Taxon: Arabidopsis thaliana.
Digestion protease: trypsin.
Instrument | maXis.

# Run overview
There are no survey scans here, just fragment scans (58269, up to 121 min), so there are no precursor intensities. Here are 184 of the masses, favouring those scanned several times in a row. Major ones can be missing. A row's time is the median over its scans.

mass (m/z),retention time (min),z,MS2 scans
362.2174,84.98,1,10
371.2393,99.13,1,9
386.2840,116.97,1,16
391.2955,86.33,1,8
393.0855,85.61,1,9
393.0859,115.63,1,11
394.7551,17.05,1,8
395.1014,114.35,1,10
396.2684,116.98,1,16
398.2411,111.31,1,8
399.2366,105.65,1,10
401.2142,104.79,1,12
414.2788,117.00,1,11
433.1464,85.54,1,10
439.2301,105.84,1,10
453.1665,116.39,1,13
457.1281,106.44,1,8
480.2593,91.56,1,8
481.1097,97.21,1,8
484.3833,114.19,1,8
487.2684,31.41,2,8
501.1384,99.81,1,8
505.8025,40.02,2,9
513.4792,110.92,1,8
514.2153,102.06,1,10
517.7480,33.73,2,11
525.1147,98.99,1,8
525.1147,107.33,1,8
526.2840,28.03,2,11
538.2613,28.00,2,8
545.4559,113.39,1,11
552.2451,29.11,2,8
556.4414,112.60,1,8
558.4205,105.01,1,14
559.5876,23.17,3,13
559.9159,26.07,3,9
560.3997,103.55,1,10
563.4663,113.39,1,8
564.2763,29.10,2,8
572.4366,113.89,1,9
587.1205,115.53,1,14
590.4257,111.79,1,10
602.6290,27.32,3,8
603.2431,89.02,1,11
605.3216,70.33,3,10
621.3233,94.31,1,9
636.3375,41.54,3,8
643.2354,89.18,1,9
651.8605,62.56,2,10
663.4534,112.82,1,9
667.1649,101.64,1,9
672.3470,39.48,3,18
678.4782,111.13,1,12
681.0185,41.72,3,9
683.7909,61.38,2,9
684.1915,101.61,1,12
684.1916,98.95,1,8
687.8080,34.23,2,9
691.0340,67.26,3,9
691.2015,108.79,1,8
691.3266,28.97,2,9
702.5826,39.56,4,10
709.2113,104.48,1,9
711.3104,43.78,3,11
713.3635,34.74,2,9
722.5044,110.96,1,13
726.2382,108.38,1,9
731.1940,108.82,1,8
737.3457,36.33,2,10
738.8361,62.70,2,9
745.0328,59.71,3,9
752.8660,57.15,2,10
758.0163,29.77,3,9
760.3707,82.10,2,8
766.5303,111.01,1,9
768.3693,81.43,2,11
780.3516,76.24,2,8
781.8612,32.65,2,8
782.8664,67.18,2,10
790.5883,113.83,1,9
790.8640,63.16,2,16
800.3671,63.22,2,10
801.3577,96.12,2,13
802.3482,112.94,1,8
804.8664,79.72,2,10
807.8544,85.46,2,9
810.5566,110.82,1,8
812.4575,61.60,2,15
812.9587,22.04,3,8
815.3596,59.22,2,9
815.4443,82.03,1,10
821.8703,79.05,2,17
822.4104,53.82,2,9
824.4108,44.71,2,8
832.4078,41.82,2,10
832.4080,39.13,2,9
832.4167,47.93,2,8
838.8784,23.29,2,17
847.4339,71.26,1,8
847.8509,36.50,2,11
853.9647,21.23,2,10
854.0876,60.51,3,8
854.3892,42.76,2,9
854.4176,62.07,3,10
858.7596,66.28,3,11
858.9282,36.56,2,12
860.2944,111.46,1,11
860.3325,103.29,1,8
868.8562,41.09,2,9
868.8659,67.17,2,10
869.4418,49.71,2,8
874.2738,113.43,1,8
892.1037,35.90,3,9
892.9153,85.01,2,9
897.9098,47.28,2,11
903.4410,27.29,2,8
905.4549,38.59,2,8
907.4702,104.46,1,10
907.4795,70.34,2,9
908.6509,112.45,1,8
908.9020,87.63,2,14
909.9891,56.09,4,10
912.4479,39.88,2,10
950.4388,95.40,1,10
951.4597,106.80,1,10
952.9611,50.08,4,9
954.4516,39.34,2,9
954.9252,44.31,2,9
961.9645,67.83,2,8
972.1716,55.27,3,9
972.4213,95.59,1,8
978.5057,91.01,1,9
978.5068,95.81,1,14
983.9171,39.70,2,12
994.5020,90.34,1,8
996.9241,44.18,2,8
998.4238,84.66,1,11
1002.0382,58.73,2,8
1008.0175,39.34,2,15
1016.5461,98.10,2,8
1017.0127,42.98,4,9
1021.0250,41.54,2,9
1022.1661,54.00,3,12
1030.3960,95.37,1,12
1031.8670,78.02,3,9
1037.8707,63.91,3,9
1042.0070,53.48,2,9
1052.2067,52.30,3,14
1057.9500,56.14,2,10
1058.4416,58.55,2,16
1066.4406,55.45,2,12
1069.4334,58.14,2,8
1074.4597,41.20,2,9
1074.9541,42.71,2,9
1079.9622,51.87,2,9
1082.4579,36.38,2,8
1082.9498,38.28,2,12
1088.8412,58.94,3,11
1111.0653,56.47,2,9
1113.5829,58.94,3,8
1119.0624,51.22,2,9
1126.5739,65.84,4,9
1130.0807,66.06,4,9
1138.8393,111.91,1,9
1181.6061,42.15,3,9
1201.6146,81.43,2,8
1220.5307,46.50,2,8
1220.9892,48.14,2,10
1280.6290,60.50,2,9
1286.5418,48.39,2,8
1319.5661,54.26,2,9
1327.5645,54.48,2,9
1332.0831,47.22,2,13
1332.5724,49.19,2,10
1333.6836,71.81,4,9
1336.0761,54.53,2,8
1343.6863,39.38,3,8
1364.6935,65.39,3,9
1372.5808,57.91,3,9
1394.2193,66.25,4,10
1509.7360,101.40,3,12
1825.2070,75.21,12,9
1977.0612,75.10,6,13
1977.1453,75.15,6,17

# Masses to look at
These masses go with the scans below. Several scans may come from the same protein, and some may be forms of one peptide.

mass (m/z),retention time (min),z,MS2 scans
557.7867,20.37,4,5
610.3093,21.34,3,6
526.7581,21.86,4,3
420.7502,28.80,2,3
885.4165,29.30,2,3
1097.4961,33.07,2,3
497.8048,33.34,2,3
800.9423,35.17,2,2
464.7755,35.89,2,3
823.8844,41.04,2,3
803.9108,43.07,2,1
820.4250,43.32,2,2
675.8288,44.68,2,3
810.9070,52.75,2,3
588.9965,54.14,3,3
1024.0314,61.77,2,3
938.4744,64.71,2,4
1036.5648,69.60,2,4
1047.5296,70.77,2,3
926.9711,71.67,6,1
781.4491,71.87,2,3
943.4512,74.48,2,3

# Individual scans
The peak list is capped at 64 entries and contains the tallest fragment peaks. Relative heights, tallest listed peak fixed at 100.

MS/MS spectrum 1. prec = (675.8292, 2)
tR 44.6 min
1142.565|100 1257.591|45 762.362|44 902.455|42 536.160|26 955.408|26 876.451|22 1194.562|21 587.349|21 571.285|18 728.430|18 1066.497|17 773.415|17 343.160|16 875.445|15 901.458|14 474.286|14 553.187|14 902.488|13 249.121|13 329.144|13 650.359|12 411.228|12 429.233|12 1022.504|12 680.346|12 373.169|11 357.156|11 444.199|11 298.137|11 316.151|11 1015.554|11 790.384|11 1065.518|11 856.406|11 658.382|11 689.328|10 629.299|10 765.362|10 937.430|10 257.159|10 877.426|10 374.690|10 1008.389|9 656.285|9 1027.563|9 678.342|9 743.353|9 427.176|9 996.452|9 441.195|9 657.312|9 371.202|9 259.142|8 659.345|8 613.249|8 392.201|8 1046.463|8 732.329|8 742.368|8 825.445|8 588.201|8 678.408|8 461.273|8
Hits:
1. GVDGFLSEEEIR: high, 90%
From: Calmodulin-binding protein 60 C (CBP60C, C0SV51)
What each peak is:
329.14: b4
373.17: y6-NH3 2+
571.29: b6-H2O
762.36: y6
875.45: y7
1194.56: y10

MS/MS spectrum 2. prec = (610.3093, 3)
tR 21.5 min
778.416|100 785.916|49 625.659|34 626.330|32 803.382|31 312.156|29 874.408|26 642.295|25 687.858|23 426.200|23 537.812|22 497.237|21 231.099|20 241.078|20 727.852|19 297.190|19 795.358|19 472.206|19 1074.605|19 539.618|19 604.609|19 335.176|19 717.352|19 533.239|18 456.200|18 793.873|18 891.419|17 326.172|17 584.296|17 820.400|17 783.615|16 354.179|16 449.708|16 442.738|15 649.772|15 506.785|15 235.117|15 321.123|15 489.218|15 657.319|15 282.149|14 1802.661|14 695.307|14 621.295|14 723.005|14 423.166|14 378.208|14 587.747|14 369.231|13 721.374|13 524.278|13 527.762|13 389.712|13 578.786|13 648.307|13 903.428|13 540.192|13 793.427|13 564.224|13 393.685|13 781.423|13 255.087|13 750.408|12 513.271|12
Hits:
1. EEPVDNAPAKPAPSGPPR: high, 90%
From: Transcription initiation factor IIF subunit alpha (RAP74, Q9SU25)
What each peak is:
231.10: a2
241.08: b2-H2O
297.19: internal-PAK
312.16: internal-PVD
326.17: internal-EPV
389.71: y8 2+
497.24: internal-PVDNA
513.27: y5
524.28: y16 3+
537.81: y11 2+
687.86: y14 2+
778.42: y8
785.92: y16 2+
1074.61: y11

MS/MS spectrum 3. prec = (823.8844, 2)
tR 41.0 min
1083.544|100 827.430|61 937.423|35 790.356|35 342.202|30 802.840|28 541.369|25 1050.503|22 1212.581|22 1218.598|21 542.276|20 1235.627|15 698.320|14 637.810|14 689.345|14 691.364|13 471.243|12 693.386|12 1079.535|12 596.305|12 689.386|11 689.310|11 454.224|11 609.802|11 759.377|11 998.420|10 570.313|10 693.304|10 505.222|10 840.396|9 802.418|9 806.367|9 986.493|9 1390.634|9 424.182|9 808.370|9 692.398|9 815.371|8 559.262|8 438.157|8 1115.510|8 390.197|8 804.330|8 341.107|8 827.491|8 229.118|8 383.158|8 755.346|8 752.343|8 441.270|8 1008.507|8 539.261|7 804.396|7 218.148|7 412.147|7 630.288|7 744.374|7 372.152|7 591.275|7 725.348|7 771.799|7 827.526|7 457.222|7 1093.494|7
Hits:
1. AANN(deam)GPALFGEVDNEK: high, 85%
2. AAN(deam)NGPALFGEVDNEK: very low, 10%
Positional isomers that this scan does not fully resolve.
From: Transcription initiation factor IIF subunit alpha (RAP74, Q9SU25)
What each peak is, taking the likeliest candidate:
372.15: b4
390.20: y3
412.15: b5-NH3
505.22: y4
609.80: y11 2+
790.36: y7
815.37: p-NH3 2+
840.40: b9-NH3
937.42: y8
1050.50: y9
1218.60: y11
1390.63: y13

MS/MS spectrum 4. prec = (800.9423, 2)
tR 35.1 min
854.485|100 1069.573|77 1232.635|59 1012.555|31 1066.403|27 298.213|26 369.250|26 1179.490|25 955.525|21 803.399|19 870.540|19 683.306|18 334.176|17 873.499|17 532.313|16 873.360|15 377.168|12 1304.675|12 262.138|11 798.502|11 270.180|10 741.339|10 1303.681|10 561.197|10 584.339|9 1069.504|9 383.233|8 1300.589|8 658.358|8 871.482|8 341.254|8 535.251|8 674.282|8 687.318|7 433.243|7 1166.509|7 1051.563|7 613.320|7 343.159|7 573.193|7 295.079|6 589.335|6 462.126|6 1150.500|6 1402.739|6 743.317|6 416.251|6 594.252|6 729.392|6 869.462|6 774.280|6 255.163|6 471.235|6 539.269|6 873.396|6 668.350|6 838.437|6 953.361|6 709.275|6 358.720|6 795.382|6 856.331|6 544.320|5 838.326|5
Hits:
1. VVVAYGGTPVNQQIR: very high, 99%
From: DEAD-box ATP-dependent RNA helicase 52 (RH52, Q9M2F9)
What each peak is:
270.18: internal-VVA
298.21: b3
334.18: internal-VAY
341.25: a4
369.25: b4
433.24: internal-VVAY
532.31: b5
544.32: y4
589.34: b6
658.36: y5
729.39: b8-H2O
854.49: y7
955.53: y8
1012.56: y9
1051.56: y10-H2O
1069.57: y10
1232.64: y11
1303.68: y12
1304.68: y12 isotope
1402.74: y13

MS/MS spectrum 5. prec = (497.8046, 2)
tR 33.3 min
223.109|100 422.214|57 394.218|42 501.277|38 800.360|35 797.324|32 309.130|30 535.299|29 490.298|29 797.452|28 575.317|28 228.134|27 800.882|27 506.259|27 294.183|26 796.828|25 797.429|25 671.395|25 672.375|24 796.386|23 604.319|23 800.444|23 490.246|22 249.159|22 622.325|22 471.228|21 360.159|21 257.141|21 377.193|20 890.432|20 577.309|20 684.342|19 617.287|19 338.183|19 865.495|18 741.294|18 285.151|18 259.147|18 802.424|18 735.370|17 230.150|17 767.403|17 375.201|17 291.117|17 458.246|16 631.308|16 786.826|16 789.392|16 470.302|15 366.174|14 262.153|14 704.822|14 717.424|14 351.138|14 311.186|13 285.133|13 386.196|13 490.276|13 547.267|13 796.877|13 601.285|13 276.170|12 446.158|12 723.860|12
Hits:
1. HGNIISLLK: very low, 30%
From: Homeobox-leucine zipper protein HDG6 (HDG6, Q9FVI6), if the peptide is right
What each peak is:
259.15: b5-H2O 2+
291.12: b3-H2O
309.13: b3
394.22: a4
422.21: b4
535.30: b5
604.32: b6-H2O
622.33: b6

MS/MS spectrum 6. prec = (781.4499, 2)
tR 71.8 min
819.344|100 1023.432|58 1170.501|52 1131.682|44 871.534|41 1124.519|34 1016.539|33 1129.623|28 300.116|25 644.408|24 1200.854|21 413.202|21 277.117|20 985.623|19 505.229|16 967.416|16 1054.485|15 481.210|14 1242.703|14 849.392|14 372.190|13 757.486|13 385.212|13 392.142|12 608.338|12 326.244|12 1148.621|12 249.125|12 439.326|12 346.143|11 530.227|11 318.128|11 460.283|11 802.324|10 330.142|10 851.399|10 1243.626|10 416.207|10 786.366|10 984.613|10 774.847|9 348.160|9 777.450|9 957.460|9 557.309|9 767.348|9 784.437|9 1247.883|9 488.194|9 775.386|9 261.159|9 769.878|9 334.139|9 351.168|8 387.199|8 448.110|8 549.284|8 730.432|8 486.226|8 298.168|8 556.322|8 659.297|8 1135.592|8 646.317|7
Hits:
1. ETSIFLNLAITALR: very high, 99%
From: Homeobox-leucine zipper protein HDG6 (HDG6, Q9FVI6)
What each peak is:
300.12: b3-H2O
318.13: b3
413.20: b4-H2O
460.28: y4
644.41: y6
757.49: y7
871.53: y8
984.61: y9
1131.68: y10

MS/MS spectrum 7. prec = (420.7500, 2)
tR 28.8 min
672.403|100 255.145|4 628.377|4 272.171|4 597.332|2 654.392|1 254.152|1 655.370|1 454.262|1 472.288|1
Hits:
1. APSLSPIR: high, 85%
From: Flavin-containing monooxygenase FMO GS-OX-like 4 (At1g62600, Q94BV5) (or a close relative)
What each peak is:
472.29: y4
654.39: y6-H2O
655.37: y6-NH3
672.40: y6

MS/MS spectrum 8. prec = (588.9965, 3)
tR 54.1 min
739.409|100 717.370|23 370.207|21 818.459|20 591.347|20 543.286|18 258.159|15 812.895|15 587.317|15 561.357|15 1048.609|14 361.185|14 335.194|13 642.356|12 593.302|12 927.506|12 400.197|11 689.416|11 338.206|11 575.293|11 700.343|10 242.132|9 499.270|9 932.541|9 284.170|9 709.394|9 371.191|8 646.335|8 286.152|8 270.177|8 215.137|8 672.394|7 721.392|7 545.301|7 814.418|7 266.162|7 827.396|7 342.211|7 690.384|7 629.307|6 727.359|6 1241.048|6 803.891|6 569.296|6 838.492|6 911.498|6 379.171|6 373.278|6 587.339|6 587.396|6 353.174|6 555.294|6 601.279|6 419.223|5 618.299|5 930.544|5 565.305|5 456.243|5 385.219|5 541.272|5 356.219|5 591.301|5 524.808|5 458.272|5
Hits:
1. WVNVFAPIVPVASTHK: very high, 99%
From: Homeobox-leucine zipper protein HDG6 (HDG6, Q9FVI6)
What each peak is:
258.16: a2
266.16: y2-H2O
284.17: y2
286.15: b2
361.19: internal-NVF
370.21: y7 2+
385.22: y3
400.20: b3
456.24: internal-PVAST
499.27: b4
524.81: y10 2+
543.29: y5
593.30: internal-PVASTH
629.31: b5-NH3
642.36: y6
646.34: b5
700.34: b6-NH3
717.37: b6
721.39: y7-H2O
739.41: y7
814.42: b7
927.51: b8
1048.61: y10

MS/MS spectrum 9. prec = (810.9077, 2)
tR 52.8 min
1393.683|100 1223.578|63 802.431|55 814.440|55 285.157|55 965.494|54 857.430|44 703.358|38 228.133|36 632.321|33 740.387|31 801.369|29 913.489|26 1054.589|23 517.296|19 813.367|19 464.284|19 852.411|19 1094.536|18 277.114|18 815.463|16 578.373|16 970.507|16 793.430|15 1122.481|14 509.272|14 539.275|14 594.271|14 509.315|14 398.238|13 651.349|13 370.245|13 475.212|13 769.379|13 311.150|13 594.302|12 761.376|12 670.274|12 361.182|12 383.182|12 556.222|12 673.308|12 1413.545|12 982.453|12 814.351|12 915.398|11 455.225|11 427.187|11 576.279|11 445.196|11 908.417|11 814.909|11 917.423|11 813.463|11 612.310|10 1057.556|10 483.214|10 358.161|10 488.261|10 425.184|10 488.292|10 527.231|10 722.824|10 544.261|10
Hits:
1. VQGIEEYVADQLEK: very high, 99%
From: T23E23.10 (Q9LRA0)
What each peak is:
228.13: b2
285.16: b3
370.25: a4
398.24: b4
509.27: b5-H2O
517.30: y4
632.32: y5
703.36: y6
761.38: y13 2+
801.37: b7-H2O
802.43: y7
965.49: y8
1094.54: y9
1223.58: y10
1393.68: y12

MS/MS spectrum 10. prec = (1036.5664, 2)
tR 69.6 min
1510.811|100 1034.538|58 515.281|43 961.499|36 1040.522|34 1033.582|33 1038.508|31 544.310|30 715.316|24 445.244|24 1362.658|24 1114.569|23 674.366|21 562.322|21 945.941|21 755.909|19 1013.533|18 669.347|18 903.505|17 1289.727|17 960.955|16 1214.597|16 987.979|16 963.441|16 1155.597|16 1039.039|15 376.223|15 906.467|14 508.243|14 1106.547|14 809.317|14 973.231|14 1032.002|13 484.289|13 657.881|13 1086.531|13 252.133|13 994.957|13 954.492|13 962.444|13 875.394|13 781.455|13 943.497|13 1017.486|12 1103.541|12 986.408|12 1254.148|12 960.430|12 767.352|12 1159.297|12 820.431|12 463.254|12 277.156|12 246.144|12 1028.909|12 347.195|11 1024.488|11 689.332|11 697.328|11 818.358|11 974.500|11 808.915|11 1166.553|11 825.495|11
Hits:
1. YIVSVPLVYETLYSGIQK: low, 55%
From: Long-chain-fatty-acid--[acyl-carrier-protein] ligase AEE15, chloroplastic (AAE15, Q8W471), if the peptide is right
What each peak is:
277.16: b2
376.22: b3
445.24: b4-H2O
463.25: b4
515.28: y5-NH3
544.31: b5-H2O
562.32: b5
755.91: y13 2+
1510.81: y13

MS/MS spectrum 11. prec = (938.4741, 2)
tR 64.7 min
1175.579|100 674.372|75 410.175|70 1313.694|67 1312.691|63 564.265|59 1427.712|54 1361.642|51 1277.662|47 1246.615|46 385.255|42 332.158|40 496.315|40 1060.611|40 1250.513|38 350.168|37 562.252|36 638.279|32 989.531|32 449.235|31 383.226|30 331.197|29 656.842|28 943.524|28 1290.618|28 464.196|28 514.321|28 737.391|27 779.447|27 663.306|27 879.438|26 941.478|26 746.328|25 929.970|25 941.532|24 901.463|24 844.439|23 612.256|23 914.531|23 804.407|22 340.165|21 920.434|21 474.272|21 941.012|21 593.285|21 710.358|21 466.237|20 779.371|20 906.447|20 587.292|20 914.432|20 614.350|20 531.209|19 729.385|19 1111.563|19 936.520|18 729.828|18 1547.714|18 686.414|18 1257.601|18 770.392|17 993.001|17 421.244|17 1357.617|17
Hits:
1. VSYVDPWDLDTSIPLR: high, 90%
From: C-jun-amino-terminal kinase-interacting protein (At1g36990, Q9LP92)
What each peak is:
332.16: b3-H2O
350.17: b3
385.26: y3
421.24: a4
449.24: b4
564.27: b5
656.84: y11 2+
686.41: y6
914.53: y8
929.97: p-NH3 2+
1312.69: y11
1313.69: y11 isotope
1427.71: y12

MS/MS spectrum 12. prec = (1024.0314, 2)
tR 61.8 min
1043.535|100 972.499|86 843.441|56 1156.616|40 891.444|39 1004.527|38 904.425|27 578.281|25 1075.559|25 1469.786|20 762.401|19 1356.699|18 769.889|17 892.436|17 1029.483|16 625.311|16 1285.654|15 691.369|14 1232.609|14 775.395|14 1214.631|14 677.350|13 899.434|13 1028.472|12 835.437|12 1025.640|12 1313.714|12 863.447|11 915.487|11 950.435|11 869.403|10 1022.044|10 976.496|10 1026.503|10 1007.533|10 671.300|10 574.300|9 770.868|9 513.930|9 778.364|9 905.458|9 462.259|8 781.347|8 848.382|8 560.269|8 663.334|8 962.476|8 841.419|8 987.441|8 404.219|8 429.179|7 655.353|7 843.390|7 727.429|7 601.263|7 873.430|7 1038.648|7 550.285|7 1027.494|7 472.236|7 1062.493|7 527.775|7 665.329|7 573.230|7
Hits:
1. LVDSYLAEIAPDANLDLSK: high, 90%
From: BTB/POZ domain-containing protein At5g48800 (At5g48800, Q9FKB6)
What each peak is:
462.26: y4
550.29: a5
560.27: b5-H2O
578.28: b5
691.37: b6
762.40: b7
863.45: a8
873.43: b8-H2O
891.44: b8
972.50: y9
1004.53: b9
1026.50: y10-NH3
1043.54: y10
1075.56: b10
1156.62: y11
1285.65: y12
1356.70: y13
1469.79: y14

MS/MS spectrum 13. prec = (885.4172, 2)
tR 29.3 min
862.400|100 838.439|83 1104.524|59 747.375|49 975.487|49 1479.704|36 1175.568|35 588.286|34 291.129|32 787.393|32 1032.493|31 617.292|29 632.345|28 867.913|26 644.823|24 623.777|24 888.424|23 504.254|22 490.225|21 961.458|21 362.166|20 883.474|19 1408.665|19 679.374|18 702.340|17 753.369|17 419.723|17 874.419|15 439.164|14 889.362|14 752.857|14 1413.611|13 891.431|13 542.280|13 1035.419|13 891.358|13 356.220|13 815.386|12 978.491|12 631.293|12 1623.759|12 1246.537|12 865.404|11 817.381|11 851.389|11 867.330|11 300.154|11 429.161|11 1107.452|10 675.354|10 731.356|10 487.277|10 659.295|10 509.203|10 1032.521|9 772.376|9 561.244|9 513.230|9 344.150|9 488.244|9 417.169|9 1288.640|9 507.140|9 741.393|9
Hits:
1. LLEGEDAHLSSQQASGQ: very high, 99%
From: Keratin, type I cytoskeletal 16 (KRT16, P08779, Homo sapiens) (or a close relative), a common contaminant
What each peak is:
291.13: y3
356.22: b3
362.17: y4
490.23: y5
513.23: y10-NH3 2+
542.28: b5
731.36: b14-H2O 2+
865.40: b8
978.49: b9
1408.67: b13
1479.70: b14
1623.76: b16

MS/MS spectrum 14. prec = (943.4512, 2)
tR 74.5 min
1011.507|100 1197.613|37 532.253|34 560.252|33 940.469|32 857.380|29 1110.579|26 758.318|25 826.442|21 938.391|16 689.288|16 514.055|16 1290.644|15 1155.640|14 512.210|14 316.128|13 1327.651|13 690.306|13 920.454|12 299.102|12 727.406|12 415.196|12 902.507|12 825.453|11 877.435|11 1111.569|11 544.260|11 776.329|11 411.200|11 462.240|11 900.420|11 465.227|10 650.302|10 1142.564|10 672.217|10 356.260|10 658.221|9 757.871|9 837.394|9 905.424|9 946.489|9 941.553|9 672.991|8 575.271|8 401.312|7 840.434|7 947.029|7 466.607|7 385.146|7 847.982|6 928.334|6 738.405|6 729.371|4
Hits:
1. (pyro)-QYVWESVADSSSYLIR: high, 90%
From: Heat shock protein 90-5, chloroplastic (HSP90-5, Q9SIF2)
What each peak is:
316.13: internal-WE
415.20: internal-VWE
532.25: a4
560.25: b4
689.29: b5
738.41: y6
758.32: b6-H2O
776.33: b6
825.45: y7
857.38: b7-H2O
940.47: y8
1011.51: y9
1110.58: y10
1197.61: y11

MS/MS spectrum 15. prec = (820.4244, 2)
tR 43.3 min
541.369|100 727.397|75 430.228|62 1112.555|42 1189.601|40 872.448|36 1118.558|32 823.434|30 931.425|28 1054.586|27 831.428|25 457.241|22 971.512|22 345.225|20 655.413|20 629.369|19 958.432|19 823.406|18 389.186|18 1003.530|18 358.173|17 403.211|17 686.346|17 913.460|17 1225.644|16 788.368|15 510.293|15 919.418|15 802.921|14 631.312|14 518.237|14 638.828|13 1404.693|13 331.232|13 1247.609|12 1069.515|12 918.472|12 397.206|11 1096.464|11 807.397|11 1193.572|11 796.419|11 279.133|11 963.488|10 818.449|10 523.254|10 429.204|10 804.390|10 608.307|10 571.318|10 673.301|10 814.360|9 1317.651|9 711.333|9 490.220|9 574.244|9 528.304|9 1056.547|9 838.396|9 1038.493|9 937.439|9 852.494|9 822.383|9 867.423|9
Hits:
1. LATELGDNVPSLPEGK: high, 90%
From: Coatomer subunit alpha-1 (At1g62020, Q94A40)
What each peak is:
397.21: b4-H2O
430.23: y4
510.29: b5-H2O
528.30: b5
727.40: y7
913.46: b9
1112.56: y11
1225.64: y12

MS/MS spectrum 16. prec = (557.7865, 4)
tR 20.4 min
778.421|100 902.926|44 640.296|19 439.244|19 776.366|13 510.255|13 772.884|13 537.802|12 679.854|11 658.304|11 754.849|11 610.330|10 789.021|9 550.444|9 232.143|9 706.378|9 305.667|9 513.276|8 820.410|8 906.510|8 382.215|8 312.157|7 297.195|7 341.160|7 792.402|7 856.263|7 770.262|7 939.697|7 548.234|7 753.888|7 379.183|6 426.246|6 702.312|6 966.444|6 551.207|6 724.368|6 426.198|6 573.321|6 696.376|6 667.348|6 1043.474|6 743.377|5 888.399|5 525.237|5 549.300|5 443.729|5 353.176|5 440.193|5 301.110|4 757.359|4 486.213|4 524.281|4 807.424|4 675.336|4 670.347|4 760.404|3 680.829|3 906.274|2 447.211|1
Relative to scan 2, this peptide measures about 399.21 Da heavier. Shared peaks include that scan's y5, y8, y11 2+ and y16 3+.
Hits:
1. EAAKEEPVDNAPAKPAPSGPPR: high, 90%
From: Transcription initiation factor IIF subunit alpha (RAP74, Q9SU25)
What each peak is:
305.67: y6 2+
382.22: b4-H2O
426.20: internal-PVDN
426.25: y4
513.28: y5
524.28: y16 3+
537.80: y11 2+
573.32: y12 2+
610.33: y6
640.30: b6-H2O
658.30: b6
743.38: p 3+
760.40: y8-H2O
778.42: y8
906.51: y9

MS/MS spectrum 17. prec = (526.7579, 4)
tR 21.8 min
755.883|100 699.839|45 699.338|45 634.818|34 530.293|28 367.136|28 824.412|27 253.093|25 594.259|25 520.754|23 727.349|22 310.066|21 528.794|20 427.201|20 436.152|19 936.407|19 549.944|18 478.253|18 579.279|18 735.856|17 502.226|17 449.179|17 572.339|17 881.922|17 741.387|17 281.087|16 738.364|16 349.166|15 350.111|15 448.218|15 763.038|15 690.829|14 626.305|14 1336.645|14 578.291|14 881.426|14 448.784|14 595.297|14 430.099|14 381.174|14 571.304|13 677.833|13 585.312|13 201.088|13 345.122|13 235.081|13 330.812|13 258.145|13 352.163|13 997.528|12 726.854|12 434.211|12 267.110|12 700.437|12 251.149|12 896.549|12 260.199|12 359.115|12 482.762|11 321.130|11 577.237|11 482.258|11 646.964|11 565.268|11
Hits:
1. INNDHLENVTLREEHDR: high, 90%
From: Homeobox-leucine zipper protein HDG6 (HDG6, Q9FVI6)
What each peak is:
367.14: internal-NDH
427.20: y3
549.94: y13 3+
577.24: b5-NH3
594.26: b5
626.31: y15 3+
634.82: y10 2+
690.83: y11-NH3 2+
699.34: y11 2+
699.84: y11 2+ isotope
755.88: y12 2+
824.41: y13 2+
881.92: y14 2+

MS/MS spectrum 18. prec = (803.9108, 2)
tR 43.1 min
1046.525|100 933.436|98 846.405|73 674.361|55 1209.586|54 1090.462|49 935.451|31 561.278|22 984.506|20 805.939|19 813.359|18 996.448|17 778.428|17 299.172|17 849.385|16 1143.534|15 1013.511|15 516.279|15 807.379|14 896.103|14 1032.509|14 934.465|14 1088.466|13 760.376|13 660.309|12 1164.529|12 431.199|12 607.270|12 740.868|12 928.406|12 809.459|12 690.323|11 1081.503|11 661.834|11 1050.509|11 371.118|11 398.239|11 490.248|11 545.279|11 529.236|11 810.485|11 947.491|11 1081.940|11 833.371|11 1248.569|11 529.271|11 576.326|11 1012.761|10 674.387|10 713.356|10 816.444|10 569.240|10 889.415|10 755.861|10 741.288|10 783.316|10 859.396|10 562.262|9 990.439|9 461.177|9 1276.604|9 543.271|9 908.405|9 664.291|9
Hits:
1. VGLQYLSGDISGGNAR: high, 90%
From: Translation initiation factor eIF2B subunit delta (At5g38640, A0A654G655)
What each peak is:
299.17: internal-GLQ
398.24: b4
543.27: y6-H2O
561.28: y6
674.36: y7
674.39: b6
846.41: y9
933.44: y10
1046.53: y11
1209.59: y12

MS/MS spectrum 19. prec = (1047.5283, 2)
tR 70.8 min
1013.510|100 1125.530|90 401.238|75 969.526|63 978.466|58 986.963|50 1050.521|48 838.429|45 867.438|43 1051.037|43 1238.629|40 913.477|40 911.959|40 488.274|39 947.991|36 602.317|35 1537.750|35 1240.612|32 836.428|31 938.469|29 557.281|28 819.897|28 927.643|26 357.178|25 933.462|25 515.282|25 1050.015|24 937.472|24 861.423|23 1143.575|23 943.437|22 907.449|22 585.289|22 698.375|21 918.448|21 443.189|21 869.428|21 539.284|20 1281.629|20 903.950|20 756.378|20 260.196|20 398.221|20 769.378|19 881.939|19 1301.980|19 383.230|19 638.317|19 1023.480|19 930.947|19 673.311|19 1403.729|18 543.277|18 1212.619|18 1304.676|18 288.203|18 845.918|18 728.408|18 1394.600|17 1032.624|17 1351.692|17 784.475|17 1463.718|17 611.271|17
Hits:
1. EGVGTLGELIFTDNSSWIR: high, 90%
From: Calmodulin-binding protein 60 C (CBP60C, C0SV51)
What each peak is:
288.20: y2
539.28: b6-H2O
769.38: y13 2+
838.43: b9-H2O
867.44: y15-H2O 2+
969.53: b10
978.47: y8
1125.53: y9
1238.63: y10
1351.69: y11
1463.72: y12-NH3
1537.75: y13

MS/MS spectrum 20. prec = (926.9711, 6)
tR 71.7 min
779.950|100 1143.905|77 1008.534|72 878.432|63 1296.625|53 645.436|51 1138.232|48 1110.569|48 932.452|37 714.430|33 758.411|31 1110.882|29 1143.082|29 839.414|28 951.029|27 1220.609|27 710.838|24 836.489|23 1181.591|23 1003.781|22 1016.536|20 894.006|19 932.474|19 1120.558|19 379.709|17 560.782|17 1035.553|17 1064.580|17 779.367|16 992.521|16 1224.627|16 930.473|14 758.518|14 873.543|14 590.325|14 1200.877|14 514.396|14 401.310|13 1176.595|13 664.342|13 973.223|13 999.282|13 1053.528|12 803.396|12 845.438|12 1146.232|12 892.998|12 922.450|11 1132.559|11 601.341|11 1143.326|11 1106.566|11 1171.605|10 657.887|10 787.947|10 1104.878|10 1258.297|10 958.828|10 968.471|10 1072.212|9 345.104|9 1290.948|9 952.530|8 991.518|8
Hits: unassigned

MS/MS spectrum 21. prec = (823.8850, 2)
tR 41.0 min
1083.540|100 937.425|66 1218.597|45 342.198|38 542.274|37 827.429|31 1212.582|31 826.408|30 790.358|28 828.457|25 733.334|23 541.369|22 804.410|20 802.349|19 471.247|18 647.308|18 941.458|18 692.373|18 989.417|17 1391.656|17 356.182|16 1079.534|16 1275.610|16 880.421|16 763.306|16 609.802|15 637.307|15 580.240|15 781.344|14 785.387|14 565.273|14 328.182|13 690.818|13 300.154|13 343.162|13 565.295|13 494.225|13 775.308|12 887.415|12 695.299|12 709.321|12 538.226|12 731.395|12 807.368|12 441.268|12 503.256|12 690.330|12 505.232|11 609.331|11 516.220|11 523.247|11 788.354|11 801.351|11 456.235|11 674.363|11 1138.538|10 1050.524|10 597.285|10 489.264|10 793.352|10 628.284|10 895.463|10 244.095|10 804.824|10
The same precursor as scan 3 and at about the same time. Recurring here: scan 3's y4, y7, y8, y9, y11 and y11 2+.
Hits:
1. AANN(deam)GPALFGEVDNEK: moderate, 80%
2. AAN(deam)NGPALFGEVDNEK: very low, 15%
Positional isomers that this scan does not fully resolve.
From: Transcription initiation factor IIF subunit alpha (RAP74, Q9SU25)
What each peak is, taking the likeliest candidate:
505.23: y4
580.24: b7-NH3
609.80: y11 2+
733.33: y6
788.35: y15 2+
790.36: y7
937.43: y8
1050.52: y9
1218.60: y11
1275.61: y12

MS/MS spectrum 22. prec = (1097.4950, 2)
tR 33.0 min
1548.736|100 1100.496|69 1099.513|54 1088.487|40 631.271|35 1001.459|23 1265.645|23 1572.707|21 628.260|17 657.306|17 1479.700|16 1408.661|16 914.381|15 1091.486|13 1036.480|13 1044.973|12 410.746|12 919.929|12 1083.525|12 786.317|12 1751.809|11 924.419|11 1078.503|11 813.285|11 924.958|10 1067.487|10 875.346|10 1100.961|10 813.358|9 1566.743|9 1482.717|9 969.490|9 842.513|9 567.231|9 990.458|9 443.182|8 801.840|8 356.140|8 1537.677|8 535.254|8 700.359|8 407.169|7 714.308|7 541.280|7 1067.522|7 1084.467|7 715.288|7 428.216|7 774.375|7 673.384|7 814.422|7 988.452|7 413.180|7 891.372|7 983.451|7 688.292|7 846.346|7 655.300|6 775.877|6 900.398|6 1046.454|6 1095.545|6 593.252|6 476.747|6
Compared with scan 13, this peptide measures about 424.16 Da heavier. Shared peaks include that scan's b13 and b14. Shifted by that mass: that scan's y3 to 715.29 (y7 here), y4 to 786.32 (y8 here), y5 to 914.38 (y9 here).
Hits:
1. LLEGEDAHLSSQQASGQSYSS: very high, 99%
From: Keratin, type I cytoskeletal 16 (KRT16, P08779, Homo sapiens) (or a close relative), a common contaminant
What each peak is:
356.14: y3
443.18: y4
628.26: y6
657.31: b6
715.29: y7
786.32: y8
891.37: y17 2+
914.38: y9
919.93: b18 2+
1001.46: b19 2+
1044.97: b20 2+
1088.49: p-H2O 2+
1408.66: b13
1479.70: b14
1537.68: y15
1548.74: b15-H2O
1566.74: b15
1751.81: b17

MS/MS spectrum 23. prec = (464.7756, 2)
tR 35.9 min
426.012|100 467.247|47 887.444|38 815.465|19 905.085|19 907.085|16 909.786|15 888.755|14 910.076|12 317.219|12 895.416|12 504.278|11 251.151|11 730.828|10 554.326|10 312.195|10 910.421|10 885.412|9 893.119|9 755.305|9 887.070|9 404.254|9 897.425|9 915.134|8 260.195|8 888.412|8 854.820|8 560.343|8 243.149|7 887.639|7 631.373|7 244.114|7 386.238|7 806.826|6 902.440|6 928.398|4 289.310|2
Hits: no reliable match

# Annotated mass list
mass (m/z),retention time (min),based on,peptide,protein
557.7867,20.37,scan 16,EAAKEEPVDNAPAKPAPSGPPR,RAP74
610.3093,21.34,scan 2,EEPVDNAPAKPAPSGPPR,RAP74
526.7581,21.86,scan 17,INNDHLENVTLREEHDR,HDG6
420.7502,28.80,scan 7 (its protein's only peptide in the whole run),APSLSPIR,At1g62600 (or a close relative) (rests on one peptide)
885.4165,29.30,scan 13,LLEGEDAHLSSQQASGQ,"KRT16 of Homo sapiens (or a close relative), a contaminant"
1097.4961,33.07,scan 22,LLEGEDAHLSSQQASGQSYSS,"KRT16 of Homo sapiens (or a close relative), a contaminant"
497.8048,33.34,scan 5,HGNIISLLK (only a guess),"HDG6, if the peptide is right"
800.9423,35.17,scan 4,VVVAYGGTPVNQQIR,RH52
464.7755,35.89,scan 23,not assigned,-
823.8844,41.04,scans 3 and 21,AANN(deam)GPALFGEVDNEK (site uncertain),RAP74
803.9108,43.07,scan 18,VGLQYLSGDISGGNAR,Translation initiation factor eIF2B subunit delta (A0A654G655)
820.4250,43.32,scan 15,LATELGDNVPSLPEGK,At1g62020
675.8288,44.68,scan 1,GVDGFLSEEEIR,CBP60C
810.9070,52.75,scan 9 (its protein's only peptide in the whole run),VQGIEEYVADQLEK,T23E23.10 (Q9LRA0) (rests on one peptide)
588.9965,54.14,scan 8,WVNVFAPIVPVASTHK,HDG6
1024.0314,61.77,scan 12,LVDSYLAEIAPDANLDLSK,At5g48800
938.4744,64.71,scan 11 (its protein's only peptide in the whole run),VSYVDPWDLDTSIPLR,C-jun-amino-terminal kinase-interacting protein (Q9LP92) (rests on one peptide)
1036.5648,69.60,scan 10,YIVSVPLVYETLYSGIQK (uncertain),"AAE15, if the peptide is right"
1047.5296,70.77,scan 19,EGVGTLGELIFTDNSSWIR,CBP60C
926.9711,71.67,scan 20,not assigned,-
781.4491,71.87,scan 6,ETSIFLNLAITALR,HDG6
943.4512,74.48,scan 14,(pyro)-QYVWESVADSSSYLIR,HSP90-5

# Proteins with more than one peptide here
- Scans 1 and 19: 2 peptides of Calmodulin-binding protein 60 C (CBP60C, C0SV51). These scans cover residues 194-212 and 515-526 of its 622 residues.
- Scans 2, 3, 16 and 21: 3 peptides of Transcription initiation factor IIF subunit alpha (RAP74, Q9SU25). These scans cover residues 195-210 and 383-404 of its 649 residues.
- Scans 6, 8 and 17: 3 peptides of Homeobox-leucine zipper protein HDG6 (HDG6, Q9FVI6). These scans cover residues 97-113, 209-222 and 294-309 of its 686 residues. Scan 5 may belong here too.
- Scans 13 and 22: 2 peptides of Keratin, type I cytoskeletal 16 (KRT16, P08779, Homo sapiens), a common contaminant. These scans cover residues 420-440 of its 473 residues.